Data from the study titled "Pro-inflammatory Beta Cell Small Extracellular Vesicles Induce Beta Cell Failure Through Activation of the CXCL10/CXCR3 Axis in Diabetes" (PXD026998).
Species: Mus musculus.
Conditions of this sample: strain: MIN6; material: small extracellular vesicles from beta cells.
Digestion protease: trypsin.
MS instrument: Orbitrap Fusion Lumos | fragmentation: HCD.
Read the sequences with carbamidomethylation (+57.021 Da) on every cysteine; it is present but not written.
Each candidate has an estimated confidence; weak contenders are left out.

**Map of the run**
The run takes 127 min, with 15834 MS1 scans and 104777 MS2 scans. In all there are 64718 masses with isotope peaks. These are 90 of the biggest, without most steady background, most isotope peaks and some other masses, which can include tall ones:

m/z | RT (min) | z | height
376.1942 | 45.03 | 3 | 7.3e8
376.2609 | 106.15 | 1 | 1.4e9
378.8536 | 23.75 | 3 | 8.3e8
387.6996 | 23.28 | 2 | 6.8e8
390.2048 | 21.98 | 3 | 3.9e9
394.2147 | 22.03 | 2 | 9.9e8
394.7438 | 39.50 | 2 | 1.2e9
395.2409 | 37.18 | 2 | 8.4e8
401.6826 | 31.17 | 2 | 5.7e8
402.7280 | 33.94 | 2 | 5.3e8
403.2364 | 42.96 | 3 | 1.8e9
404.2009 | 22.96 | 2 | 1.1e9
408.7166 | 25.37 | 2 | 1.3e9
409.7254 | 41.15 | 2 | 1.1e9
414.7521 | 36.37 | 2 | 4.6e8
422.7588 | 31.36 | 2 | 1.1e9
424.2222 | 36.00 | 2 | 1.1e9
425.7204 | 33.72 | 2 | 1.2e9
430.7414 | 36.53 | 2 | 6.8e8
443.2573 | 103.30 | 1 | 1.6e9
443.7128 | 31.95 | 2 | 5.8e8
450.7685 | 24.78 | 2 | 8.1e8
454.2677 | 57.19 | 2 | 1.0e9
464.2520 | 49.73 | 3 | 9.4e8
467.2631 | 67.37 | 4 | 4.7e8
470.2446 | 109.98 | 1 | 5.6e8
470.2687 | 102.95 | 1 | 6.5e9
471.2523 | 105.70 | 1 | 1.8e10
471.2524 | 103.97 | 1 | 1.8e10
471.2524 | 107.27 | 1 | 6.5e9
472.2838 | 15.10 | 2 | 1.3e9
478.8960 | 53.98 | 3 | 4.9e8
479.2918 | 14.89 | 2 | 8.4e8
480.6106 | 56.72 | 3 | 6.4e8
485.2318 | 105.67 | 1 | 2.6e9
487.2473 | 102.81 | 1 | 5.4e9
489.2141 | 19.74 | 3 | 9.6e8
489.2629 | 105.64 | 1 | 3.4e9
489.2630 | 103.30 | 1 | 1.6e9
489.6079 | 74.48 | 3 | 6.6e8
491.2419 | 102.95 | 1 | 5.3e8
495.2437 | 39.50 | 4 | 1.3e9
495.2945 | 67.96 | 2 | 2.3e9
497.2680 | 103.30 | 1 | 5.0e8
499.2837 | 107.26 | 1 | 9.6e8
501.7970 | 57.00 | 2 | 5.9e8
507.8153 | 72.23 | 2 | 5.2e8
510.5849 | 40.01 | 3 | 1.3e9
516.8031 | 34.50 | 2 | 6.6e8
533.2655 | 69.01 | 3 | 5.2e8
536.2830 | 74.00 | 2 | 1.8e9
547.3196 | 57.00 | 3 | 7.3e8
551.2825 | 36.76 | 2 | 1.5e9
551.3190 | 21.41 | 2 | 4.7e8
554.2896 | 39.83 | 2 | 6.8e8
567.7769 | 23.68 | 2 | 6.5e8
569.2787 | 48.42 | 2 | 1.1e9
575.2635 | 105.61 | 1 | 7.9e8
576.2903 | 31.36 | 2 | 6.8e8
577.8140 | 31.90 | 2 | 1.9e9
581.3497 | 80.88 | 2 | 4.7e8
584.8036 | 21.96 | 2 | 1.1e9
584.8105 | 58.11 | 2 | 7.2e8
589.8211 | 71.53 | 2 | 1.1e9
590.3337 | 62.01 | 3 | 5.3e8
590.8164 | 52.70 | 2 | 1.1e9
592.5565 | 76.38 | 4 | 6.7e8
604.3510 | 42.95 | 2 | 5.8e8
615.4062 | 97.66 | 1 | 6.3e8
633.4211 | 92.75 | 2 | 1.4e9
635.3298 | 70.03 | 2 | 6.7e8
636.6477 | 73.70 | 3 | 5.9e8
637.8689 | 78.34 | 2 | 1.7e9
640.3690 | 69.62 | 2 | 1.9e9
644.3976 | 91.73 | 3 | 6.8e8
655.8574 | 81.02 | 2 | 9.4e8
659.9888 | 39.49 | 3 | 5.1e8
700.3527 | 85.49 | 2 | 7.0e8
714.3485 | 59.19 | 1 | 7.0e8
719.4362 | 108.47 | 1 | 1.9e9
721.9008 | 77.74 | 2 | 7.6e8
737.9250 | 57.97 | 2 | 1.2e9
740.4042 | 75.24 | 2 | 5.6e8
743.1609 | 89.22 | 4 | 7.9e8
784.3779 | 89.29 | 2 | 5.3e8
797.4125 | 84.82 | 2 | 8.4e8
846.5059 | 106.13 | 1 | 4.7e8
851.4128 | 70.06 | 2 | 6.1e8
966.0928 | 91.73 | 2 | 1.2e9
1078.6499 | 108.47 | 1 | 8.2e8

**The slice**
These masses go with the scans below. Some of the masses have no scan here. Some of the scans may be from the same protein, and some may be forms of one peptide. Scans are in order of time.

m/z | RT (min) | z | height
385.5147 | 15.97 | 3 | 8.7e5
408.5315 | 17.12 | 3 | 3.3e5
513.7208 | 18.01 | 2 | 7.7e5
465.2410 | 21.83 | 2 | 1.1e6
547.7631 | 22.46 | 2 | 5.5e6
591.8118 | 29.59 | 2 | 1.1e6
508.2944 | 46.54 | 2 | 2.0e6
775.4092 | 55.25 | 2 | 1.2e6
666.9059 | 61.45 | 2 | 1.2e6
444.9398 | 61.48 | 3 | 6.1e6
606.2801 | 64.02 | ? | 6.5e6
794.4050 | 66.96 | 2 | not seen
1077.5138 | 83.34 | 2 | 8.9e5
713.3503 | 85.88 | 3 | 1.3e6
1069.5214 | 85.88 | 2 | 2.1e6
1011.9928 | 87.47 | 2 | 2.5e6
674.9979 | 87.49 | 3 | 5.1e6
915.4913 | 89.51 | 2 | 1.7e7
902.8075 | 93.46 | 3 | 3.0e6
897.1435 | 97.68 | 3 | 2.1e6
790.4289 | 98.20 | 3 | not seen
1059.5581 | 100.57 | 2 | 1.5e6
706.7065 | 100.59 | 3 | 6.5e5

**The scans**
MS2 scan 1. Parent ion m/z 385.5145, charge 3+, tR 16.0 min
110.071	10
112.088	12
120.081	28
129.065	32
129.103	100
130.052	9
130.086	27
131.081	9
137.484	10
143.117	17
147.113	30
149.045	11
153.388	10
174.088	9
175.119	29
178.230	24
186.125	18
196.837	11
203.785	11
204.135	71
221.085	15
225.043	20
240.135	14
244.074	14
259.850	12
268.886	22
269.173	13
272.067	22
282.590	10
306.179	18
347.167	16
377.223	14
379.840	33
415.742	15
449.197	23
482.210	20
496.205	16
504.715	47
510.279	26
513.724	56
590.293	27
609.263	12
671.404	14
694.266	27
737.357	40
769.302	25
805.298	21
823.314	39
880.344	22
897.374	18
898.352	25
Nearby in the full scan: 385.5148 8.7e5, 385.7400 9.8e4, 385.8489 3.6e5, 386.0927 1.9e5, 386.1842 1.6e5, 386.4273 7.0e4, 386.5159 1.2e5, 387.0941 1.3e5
Assignment: KECFDRDGK (firm, 99%)
Protein: Major vault protein (Mvp, Q9EQK5)
Interpreted peaks:
112.088: Imm-R-17
120.081: Imm-F
129.103: y1-18
130.086: y1-17
147.113: y1
186.125: y2-18
204.135: y2
240.135: b2-18
379.840: parent-17^3+
449.197: y7^2+
496.205: b8-17^2+
504.715: b8^2+
513.724: y8^2+
590.293: y5
737.357: y6
880.344: y7-17
897.374: y7

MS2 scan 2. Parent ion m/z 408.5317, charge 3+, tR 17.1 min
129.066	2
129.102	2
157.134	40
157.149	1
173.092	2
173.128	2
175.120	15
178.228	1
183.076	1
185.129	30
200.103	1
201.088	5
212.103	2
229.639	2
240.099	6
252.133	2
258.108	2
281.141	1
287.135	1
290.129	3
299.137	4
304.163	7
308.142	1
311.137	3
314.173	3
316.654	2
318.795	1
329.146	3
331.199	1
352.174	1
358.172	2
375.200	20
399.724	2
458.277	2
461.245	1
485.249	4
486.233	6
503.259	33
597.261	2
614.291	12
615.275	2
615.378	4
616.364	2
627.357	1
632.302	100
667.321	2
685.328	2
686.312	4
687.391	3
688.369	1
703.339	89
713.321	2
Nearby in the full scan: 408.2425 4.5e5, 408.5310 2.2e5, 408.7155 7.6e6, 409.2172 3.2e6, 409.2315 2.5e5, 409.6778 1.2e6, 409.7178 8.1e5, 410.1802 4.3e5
Assignment: unassigned

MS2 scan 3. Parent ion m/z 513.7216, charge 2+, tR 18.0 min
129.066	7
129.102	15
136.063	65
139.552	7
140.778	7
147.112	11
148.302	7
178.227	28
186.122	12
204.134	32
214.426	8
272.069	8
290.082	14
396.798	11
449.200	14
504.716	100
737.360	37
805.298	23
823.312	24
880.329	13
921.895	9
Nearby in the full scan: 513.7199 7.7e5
Compared with scan 1, the neutral mass is about 128.09 Da lighter. The peaks in common include that scan's y1, y2, y6 and y7^2+.
Assignment: ECFDRDGK (good, 95%)
Protein: Major vault protein (Mvp, Q9EQK5)
Interpreted peaks:
129.102: y1-18
147.112: y1
186.122: y2-18
204.134: y2
272.069: b2-18
290.082: b2
449.200: y7^2+
504.716: parent-18^2+
737.360: y6
805.298: b6-18
823.312: b6
880.329: b7

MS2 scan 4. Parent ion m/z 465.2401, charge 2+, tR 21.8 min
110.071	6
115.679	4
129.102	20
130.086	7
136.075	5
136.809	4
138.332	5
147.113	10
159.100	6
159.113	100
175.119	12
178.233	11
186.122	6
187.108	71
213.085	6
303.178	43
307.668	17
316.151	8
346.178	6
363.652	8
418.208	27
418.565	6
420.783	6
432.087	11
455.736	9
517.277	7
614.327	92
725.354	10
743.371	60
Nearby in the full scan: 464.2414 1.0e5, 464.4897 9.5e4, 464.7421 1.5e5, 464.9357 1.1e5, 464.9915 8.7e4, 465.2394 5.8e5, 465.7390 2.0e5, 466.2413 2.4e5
Assignment: SVEPVDQR (firm, 99%)
Protein: Major vault protein (Mvp, Q9EQK5)
Interpreted peaks:
159.113: a2
175.119: y1
187.108: b2
303.178: y2
307.668: y5^2+
316.151: b3
418.208: y3
517.277: y4
614.327: y5
725.354: y6-18
743.371: y6

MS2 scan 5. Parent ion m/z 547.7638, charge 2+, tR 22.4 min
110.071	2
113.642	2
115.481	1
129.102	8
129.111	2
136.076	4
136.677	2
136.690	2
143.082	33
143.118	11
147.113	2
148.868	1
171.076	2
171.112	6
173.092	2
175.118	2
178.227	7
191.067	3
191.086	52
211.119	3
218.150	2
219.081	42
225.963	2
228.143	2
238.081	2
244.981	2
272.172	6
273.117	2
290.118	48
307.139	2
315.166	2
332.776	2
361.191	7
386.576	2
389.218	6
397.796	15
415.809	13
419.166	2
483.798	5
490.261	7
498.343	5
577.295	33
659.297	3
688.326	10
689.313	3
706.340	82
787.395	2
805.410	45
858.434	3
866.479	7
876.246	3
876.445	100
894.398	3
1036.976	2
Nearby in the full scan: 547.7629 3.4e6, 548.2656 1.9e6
Assignment: SMAVESTGNAK (firm, 99%)
Protein: Major vault protein (Mvp, Q9EQK5)
Interpreted peaks:
129.102: y1-18
143.118: internal AV-28
147.113: y1
171.112: internal AV
191.086: a2
218.150: y2
219.081: b2
290.118: b3
315.166: y3-17
389.218: y4
490.261: y5
577.295: y6
688.326: y7-18
689.313: y7-17
706.340: y7
787.395: y8-18
805.410: y8
858.434: y9-18
876.445: y9

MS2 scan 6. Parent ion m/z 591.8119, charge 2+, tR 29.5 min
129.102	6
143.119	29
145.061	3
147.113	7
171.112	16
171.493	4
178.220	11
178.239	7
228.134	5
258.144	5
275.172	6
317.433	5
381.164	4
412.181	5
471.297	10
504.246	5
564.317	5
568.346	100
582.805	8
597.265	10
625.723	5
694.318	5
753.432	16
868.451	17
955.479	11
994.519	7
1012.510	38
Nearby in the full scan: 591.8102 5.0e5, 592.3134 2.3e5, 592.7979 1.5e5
Assignment: GLGSDGQPPVQK (firm, 99%)
Protein: Major vault protein (Mvp, Q9EQK5)
Interpreted peaks:
129.102: y1-18
143.119: a2
145.061: internal GS
147.113: y1
171.112: b2
228.134: b3
258.144: y2-17
275.172: y2
412.181: b5-18
471.297: y4
568.346: y5
582.805: parent-18^2+
597.265: b7-18
694.318: b8-18
753.432: y7
868.451: y8
955.479: y9
1012.510: y10

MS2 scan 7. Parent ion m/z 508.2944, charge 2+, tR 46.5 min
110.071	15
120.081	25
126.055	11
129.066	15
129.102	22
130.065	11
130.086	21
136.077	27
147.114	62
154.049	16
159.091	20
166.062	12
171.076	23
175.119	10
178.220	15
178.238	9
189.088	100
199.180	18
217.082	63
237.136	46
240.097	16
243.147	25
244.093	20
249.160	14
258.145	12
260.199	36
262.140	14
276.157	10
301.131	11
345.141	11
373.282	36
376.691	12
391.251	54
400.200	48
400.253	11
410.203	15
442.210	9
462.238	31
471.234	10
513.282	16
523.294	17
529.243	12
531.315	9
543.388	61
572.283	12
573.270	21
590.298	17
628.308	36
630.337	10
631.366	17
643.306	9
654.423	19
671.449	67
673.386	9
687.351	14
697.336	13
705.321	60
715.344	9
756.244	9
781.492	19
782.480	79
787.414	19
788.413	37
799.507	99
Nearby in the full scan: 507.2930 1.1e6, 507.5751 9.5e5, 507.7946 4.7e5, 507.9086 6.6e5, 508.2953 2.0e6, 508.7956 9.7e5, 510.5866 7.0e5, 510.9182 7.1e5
Assignment: SEQQGLLLK (firm, 99%)
Protein: Major vault protein (Mvp, Q9EQK5)
Interpreted peaks:
129.102: y1-18
130.086: y1-17
147.114: y1
189.088: a2
217.082: b2
260.199: y2
345.141: b3
373.282: y3
400.253: y7^2+
543.388: y5
643.306: b6
654.423: y6-17
671.449: y6
782.480: y7-17
799.507: y7

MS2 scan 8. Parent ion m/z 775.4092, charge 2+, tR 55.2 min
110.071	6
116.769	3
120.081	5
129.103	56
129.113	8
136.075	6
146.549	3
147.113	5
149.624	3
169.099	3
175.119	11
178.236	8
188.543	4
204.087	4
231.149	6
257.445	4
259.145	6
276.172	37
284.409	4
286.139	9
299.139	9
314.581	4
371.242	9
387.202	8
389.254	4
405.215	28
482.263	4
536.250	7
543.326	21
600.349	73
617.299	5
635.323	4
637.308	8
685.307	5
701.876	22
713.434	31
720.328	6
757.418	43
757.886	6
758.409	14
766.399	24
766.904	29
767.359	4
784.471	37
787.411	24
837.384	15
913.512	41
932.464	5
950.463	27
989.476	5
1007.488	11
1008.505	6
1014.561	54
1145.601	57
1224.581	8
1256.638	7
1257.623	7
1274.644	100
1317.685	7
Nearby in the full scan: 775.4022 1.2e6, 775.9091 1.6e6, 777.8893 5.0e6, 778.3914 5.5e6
Assignment: FKEMTEALGPGTIR (firm, 99%)
Protein: Major vault protein (Mvp, Q9EQK5)
Interpreted peaks:
120.081: Imm-F
129.113: Imm-R
175.119: y1
259.145: b2-17
276.172: b2
371.242: y3-18
387.202: b3-18
389.254: y3
405.215: b3
536.250: b4
543.326: y5
600.349: y6
637.308: b5
701.876: y13^2+
713.434: y7
766.399: parent-18^2+
766.904: parent-18^2+ 13C
784.471: y8
837.384: b7
913.512: y9
932.464: b8-18
950.463: b8
989.476: b9-18
1007.488: b9
1014.561: y10
1145.601: y11
1256.638: y12-18
1257.623: y12-17
1274.644: y12

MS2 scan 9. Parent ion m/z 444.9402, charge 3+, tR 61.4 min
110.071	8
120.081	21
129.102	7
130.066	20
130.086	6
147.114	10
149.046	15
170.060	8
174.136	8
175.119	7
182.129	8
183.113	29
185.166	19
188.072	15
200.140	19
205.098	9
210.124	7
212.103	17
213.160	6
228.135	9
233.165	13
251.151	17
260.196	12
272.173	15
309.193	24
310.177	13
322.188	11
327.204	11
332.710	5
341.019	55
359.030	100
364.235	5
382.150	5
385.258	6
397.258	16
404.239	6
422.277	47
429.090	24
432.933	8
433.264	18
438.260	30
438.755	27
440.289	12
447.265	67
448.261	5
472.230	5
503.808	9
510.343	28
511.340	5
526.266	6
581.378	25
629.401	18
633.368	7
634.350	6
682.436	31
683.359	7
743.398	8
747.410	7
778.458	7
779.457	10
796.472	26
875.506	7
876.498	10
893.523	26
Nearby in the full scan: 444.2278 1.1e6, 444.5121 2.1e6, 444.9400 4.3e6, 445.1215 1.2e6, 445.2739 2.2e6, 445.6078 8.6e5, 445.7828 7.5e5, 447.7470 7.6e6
Assignment: QVVLPNTALHLK (firm, 99%)
Protein: Major vault protein (Mvp, Q9EQK5)
Interpreted peaks:
110.071: Imm-H
129.102: y1-18
130.086: y1-17
147.114: y1
185.166: internal VL-28
200.140: a2
210.124: b2-18
212.103: internal PN
213.160: internal VL
228.135: b2
251.151: internal LH
260.196: y2
309.193: b3-18
310.177: b3-17
322.188: internal ALH
327.204: b3
332.710: y6-18^2+
364.235: internal LHL
397.258: y3
422.277: b4-18
438.260: y8-18^2+
438.755: y8-17^2+
440.289: b4
447.265: y8^2+
503.808: y9^2+
510.343: y4
581.378: y5
633.368: b6-18
778.458: y7-18
796.472: y7
875.506: y8-18
876.498: y8-17
893.523: y8

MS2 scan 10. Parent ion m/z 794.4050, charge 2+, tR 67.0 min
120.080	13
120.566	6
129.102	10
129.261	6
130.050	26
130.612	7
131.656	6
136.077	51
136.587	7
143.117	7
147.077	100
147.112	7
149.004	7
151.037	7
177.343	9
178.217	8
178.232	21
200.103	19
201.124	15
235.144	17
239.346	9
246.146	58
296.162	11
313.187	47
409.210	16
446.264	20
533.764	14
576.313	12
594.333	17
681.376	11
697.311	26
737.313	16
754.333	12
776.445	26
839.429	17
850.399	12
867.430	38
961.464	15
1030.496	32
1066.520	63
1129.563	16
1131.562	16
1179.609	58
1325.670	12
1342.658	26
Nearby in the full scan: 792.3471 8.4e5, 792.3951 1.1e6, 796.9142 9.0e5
Assignment: QAIPLDQNEGIYVQ (good, 85%) or none of these (speculative, 15%)
Protein: Major vault protein (Mvp, Q9EQK5)
Interpreted peaks:
130.050: y1-17
136.077: Imm-Y
147.077: y1
200.103: b2
246.146: y2
296.162: b3-17
313.187: b3
409.210: y3
1066.520: b10
1179.609: b11
1342.658: b12

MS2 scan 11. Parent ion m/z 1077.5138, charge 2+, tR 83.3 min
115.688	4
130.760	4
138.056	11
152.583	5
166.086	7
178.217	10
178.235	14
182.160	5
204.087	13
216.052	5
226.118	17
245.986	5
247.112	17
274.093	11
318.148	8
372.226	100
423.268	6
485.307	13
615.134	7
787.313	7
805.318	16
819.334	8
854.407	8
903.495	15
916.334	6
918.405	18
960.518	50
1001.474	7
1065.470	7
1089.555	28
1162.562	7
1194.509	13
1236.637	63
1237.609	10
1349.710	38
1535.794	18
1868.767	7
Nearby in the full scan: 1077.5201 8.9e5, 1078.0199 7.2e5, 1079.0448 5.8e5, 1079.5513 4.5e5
Assignment: VM[Oxidation]AGDEWLFEGPGTYIPQK (firm, 99%)
Protein: Major vault protein (Mvp, Q9EQK5)
Interpreted peaks:
226.118: internal PQ
247.112: b2
318.148: b3
372.226: y3
485.307: y4
787.313: b7-18
805.318: b7
854.407: b8-64
903.495: y8
918.405: b8
960.518: y9
1001.474: b9-64
1065.470: b9
1089.555: y10
1194.509: b10
1236.637: y11
1349.710: y12
1535.794: y13

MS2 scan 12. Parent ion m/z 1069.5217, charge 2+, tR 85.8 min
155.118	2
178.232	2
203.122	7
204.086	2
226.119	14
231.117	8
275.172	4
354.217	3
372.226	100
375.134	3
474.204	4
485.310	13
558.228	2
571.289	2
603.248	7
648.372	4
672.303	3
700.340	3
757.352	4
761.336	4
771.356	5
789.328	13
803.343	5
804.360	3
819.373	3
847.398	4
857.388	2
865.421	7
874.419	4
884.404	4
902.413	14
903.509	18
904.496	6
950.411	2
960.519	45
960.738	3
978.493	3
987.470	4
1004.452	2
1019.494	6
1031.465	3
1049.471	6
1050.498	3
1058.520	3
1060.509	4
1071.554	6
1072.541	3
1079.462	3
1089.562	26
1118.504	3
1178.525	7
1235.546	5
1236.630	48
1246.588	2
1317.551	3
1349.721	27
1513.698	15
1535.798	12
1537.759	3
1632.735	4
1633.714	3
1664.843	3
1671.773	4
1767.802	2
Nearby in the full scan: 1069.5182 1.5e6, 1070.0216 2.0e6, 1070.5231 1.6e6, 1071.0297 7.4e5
Compared with scan 11, this peptide measures about 15.98 Da lighter. Shared peaks include that scan's y3, y4, y9, y10, y11, y12 and y13. Shifted by that mass: scan 11's b7 to 789.328, b8 to 902.413, b10 to 1178.525.
Assignment: VMAGDEWLFEGPGTYIPQK (firm, 99%)
Protein: Major vault protein (Mvp, Q9EQK5)
Interpreted peaks:
203.122: a2
226.119: internal PQ
231.117: b2
275.172: y2
354.217: y3-18
372.226: y3
375.134: internal MAGD
474.204: b5
485.310: y4
603.248: b6
648.372: y5
761.336: a7
789.328: b7
874.419: a8
884.404: b8-18
902.413: b8
960.519: y9
1031.465: b9-18
1060.509: parent-18^2+
1071.554: y10-18
1072.541: y10-17
1089.562: y10
1178.525: b10
1235.546: b11
1236.630: y11
1349.721: y12
1535.798: y13
1664.843: y14

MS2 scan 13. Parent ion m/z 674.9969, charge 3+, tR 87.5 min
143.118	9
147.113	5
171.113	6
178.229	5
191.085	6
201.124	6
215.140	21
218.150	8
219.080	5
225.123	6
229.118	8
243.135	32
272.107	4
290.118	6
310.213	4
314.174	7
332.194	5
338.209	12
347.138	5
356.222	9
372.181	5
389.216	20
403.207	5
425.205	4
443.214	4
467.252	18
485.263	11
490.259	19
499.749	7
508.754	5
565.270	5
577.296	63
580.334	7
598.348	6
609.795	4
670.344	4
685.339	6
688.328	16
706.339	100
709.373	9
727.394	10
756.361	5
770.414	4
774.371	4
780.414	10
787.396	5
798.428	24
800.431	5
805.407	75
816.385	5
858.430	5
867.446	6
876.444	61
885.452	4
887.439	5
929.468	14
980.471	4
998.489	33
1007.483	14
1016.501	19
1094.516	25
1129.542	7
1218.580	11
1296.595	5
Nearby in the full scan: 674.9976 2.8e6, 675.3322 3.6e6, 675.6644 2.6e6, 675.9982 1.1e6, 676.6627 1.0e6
Against scan 5, the neutral mass is about 928.46 Da heavier. The peaks in common include scan 5's y1, y2, y4, y5, y6, y7, y8 and y9. Shifted by that mass: scan 5's b3 to 1218.580 (b11 here).
Assignment: ELLELEAMSMAVESTGNAK (firm, 99%)
Protein: Major vault protein (Mvp, Q9EQK5)
Interpreted peaks:
143.118: internal AV-28
147.113: y1
171.113: internal AV
191.085: internal MS-28
201.124: y2-17
215.140: a2
218.150: y2
219.080: internal MS
225.123: b2-18
229.118: internal VE
243.135: b2
272.107: internal AMS-18
290.118: internal AMS
314.174: internal LEA
332.194: y3
338.209: b3-18
356.222: b3
372.181: internal ELE
389.216: y4
403.207: y8^2+
443.214: internal ELEA
467.252: b4-18
485.263: b4
490.259: y5
577.296: y6
580.334: b5-18
598.348: b5
688.328: y7-18
706.339: y7
709.373: b6-18
727.394: b6
780.414: b7-18
787.396: y8-18
798.428: b7
805.407: y8
858.430: y9-18
876.444: y9
929.468: b8
998.489: b9-18
1007.483: y10
1016.501: b9
1094.516: y11
1218.580: b11
1296.595: y13

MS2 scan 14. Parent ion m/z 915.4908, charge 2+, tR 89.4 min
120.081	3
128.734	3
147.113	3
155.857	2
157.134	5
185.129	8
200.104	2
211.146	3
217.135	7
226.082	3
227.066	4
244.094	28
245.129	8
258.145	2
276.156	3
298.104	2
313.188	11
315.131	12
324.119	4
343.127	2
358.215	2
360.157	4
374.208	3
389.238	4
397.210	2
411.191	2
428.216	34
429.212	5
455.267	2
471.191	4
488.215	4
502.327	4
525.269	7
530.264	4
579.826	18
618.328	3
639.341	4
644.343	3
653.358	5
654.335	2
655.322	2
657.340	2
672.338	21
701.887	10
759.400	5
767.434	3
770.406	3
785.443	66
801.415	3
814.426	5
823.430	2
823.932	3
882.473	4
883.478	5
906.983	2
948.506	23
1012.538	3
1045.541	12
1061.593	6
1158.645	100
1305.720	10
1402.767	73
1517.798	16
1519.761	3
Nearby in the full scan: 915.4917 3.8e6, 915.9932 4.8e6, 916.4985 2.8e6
Assignment: LAQDPFPLYPGELLEK (firm, 99%)
Protein: Major vault protein (Mvp, Q9EQK5)
Interpreted peaks:
120.081: Imm-F
147.113: y1
157.134: a2
185.129: b2
200.104: internal AQ
211.146: internal PL
217.135: internal PF-28
244.094: internal QD
245.129: internal PF
258.145: y2-18
276.156: y2
313.188: b3
315.131: internal AQD
358.215: internal FPL
360.157: internal DPF
374.208: internal PLY
389.238: y3
397.210: internal PGEL
411.191: b4-17
428.216: b4
455.267: internal PFPL
488.215: internal QDPF
502.327: y4
525.269: b5
579.826: y10^2+
618.328: internal PFPLY
639.341: internal PGELLE
644.343: a6
653.358: y11^2+
672.338: b6
701.887: y12^2+
759.400: y13^2+
767.434: y7-18
785.443: y7
814.426: y14-18^2+
823.430: y14^2+
823.932: y14^2+ 13C
882.473: b8
906.983: parent-17^2+
948.506: y8
1045.541: b9
1061.593: y9
1158.645: y10
1305.720: y11
1402.767: y12
1517.798: y13

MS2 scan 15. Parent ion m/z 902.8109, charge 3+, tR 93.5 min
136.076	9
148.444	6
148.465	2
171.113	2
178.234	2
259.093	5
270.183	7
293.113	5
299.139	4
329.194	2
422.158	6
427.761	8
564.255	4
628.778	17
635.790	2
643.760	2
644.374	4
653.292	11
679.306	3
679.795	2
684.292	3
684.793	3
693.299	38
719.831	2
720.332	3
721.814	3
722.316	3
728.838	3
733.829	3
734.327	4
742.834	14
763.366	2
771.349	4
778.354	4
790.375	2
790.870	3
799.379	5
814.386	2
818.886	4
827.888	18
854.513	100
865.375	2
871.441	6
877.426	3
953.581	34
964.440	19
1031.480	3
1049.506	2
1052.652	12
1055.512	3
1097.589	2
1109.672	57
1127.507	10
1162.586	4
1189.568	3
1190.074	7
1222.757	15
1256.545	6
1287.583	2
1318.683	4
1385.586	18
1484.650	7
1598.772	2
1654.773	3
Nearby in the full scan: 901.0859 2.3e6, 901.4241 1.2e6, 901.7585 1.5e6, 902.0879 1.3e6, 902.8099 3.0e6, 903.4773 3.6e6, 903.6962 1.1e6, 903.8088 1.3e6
Assignment: DTEAHVPDVYEEVLGVVPITTLGPR (firm, 99%)
Protein: Major vault protein (Mvp, Q9EQK5)
Interpreted peaks:
136.076: Imm-Y
171.113: internal LG
259.093: internal EE
270.183: internal VLG
293.113: internal YE
329.194: y3
422.158: internal YEE
427.761: y8^2+
564.255: b10^2+
628.778: b11^2+
644.374: y6
653.292: b6
684.292: b12-18^2+
684.793: b12-18^2+ 13C
693.299: b12^2+
733.829: b13-18^2+
734.327: b13-18^2+ 13C
742.834: b13^2+
790.375: b14-18^2+
790.870: b14-18^2+ 13C
799.379: b14^2+
818.886: b15-18^2+
827.888: b15^2+
854.513: y8
865.375: b8
877.426: b16^2+
953.581: y9
964.440: b9
1052.652: y10
1109.672: y11
1127.507: b10
1222.757: y12
1256.545: b11
1385.586: b12
1484.650: b13
1654.773: b15

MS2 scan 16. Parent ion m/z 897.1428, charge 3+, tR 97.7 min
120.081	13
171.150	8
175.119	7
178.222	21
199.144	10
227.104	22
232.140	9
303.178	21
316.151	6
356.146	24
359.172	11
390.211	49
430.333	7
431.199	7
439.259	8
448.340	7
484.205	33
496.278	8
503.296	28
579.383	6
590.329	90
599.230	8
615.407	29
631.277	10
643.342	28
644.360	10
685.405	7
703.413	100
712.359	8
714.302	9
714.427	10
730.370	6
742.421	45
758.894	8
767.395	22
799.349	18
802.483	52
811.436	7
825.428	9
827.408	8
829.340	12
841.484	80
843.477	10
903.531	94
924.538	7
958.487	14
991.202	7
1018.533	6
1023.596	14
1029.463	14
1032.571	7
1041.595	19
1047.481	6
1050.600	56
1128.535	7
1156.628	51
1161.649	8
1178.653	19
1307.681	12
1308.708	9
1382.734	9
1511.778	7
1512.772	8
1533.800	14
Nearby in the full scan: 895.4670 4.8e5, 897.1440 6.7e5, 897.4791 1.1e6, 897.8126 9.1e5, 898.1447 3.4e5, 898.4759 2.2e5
Assignment: VVFGPELVSLDPEEQFTVLSLSAGR (firm, 99%)
Protein: Major vault protein (Mvp, Q9EQK5)
Interpreted peaks:
120.081: Imm-F
171.150: a2
175.119: y1
199.144: b2
227.104: internal PE
232.140: y2
303.178: y3
316.151: internal SLD
356.146: internal PEE
390.211: y4
439.259: internal PELV
484.205: internal PEEQ
503.296: y5
590.329: y6
631.277: internal PEEQF
685.405: y7-18
703.413: y7
742.421: b7
758.894: y14-17^2+
767.395: y14^2+
802.483: y8
841.484: b8
903.531: y9
1023.596: b10-18
1032.571: y10-18
1041.595: b10
1050.600: y10
1156.628: b11
1161.649: y11-17
1178.653: y11
1307.681: y12
1382.734: b13
1511.778: b14
1512.772: b14 13C
1533.800: y14

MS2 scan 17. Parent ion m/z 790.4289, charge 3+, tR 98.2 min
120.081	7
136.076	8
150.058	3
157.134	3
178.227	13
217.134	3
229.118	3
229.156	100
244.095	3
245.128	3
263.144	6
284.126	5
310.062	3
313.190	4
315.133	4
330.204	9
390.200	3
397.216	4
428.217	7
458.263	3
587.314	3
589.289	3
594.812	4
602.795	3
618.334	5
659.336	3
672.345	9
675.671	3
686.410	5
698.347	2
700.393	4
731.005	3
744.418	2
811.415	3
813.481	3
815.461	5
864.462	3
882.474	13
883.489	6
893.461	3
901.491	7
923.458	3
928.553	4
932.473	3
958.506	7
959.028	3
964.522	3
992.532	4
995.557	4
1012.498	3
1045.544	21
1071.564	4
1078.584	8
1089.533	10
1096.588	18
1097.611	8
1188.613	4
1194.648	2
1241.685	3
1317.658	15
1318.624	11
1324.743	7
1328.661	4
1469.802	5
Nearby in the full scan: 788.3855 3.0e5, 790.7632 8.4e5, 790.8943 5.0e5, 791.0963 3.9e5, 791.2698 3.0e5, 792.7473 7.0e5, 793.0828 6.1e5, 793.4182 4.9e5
Compared with scan 14, this peptide measures about 539.30 Da heavier. The peaks in common include that scan's b3, b4, b6, b8 and b9. Moved by the same mass: that scan's y1 to 686.410 (y6 here), y2 to 815.461 (y7 here), y3 to 928.553 (y8 here), y7 to 1324.743 (y12 here).
Assignment: LAQDPFPLYPGELLEKDITPL (firm, 99%)
Protein: Major vault protein (Mvp, Q9EQK5)
Interpreted peaks:
120.081: Imm-F
136.076: Imm-Y
157.134: a2
229.118: internal DI
229.156: y2
244.095: internal QD
284.126: internal PGE
313.190: b3
315.133: internal AQD
330.204: y3
428.217: b4
458.263: internal KDIT
618.334: internal PFPLY
672.345: b6
686.410: y6
744.418: y13^2+
815.461: y7
864.462: b8-18
882.474: b8
928.553: y8
1045.544: b9
1324.743: y12
1328.661: b12
1469.802: y13-18

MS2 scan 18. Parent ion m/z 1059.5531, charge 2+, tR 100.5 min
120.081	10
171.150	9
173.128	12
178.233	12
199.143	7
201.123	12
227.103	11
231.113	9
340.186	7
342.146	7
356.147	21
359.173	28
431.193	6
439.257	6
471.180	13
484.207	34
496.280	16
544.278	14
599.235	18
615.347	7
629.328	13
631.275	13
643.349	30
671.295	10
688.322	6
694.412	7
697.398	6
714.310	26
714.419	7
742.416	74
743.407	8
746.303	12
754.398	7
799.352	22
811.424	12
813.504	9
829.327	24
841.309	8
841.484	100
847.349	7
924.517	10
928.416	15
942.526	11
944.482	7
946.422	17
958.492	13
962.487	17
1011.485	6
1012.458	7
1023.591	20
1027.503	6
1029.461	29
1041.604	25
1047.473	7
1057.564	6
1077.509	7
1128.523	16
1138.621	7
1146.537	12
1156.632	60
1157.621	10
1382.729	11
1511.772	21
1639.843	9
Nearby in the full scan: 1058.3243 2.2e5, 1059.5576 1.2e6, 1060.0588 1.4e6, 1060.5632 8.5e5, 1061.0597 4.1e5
Relative to scan 16, the neutral mass is about 571.31 Da lighter. Shared peaks include that scan's b2, b7, b8, b10, b11, b13 and b14. Shifted by that mass: scan 16's y14 to 962.487 (y8 here).
Assignment: VVFGPELVSLDPEEQFTVL (firm, 99%)
Protein: Major vault protein (Mvp, Q9EQK5)
Interpreted peaks:
120.081: Imm-F
171.150: a2
199.143: b2
340.186: internal PEL
356.147: internal PEE
431.193: internal FGPE
439.257: internal PELV
484.207: internal PEEQ
629.328: b6
631.275: internal PEEQF
714.419: a7
742.416: b7
841.484: b8
944.482: y8-18
962.487: y8
1023.591: b10-18
1041.604: b10
1077.509: y9
1138.621: b11-18
1156.632: b11
1382.729: b13
1511.772: b14
1639.843: b15

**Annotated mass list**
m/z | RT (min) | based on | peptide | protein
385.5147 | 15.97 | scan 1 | KECFDRDGK | Mvp
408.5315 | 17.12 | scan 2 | unlabelled | -
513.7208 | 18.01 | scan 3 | ECFDRDGK | Mvp
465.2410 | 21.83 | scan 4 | SVEPVDQR | Mvp
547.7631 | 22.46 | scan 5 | SMAVESTGNAK | Mvp
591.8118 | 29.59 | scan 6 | GLGSDGQPPVQK | Mvp
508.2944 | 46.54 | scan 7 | SEQQGLLLK | Mvp
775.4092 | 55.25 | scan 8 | FKEMTEALGPGTIR | Mvp
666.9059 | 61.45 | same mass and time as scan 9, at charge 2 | QVVLPNTALHLK | Mvp
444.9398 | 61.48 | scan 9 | QVVLPNTALHLK | Mvp
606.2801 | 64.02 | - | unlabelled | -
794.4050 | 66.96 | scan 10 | QAIPLDQNEGIYVQ | Mvp
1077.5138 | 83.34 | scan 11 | VM[Oxidation]AGDEWLFEGPGTYIPQK | Mvp
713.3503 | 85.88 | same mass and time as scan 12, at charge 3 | VMAGDEWLFEGPGTYIPQK | Mvp
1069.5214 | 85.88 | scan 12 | VMAGDEWLFEGPGTYIPQK | Mvp
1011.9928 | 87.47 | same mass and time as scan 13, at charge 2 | ELLELEAMSMAVESTGNAK | Mvp
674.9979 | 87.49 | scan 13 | ELLELEAMSMAVESTGNAK | Mvp
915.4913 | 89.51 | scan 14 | LAQDPFPLYPGELLEK | Mvp
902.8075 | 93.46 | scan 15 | DTEAHVPDVYEEVLGVVPITTLGPR | Mvp
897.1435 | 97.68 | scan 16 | VVFGPELVSLDPEEQFTVLSLSAGR | Mvp
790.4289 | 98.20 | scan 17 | LAQDPFPLYPGELLEKDITPL | Mvp
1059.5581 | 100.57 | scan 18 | VVFGPELVSLDPEEQFTVL | Mvp
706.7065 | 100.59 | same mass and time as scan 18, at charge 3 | VVFGPELVSLDPEEQFTVL | Mvp

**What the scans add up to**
- Scans 1, 3, 4, 5, 6, 7, 8, 9, 10, 11, 12, 13, 14, 15, 16, 17 and 18: 16 peptides of Major vault protein (Mvp, Q9EQK5). These scans cover residues 92-124, 137-155, 180-188, 255-279, 327-335, 378-391, 480-504, 642-649, 705-723, 795-808 and 850-861 of its 861 residues.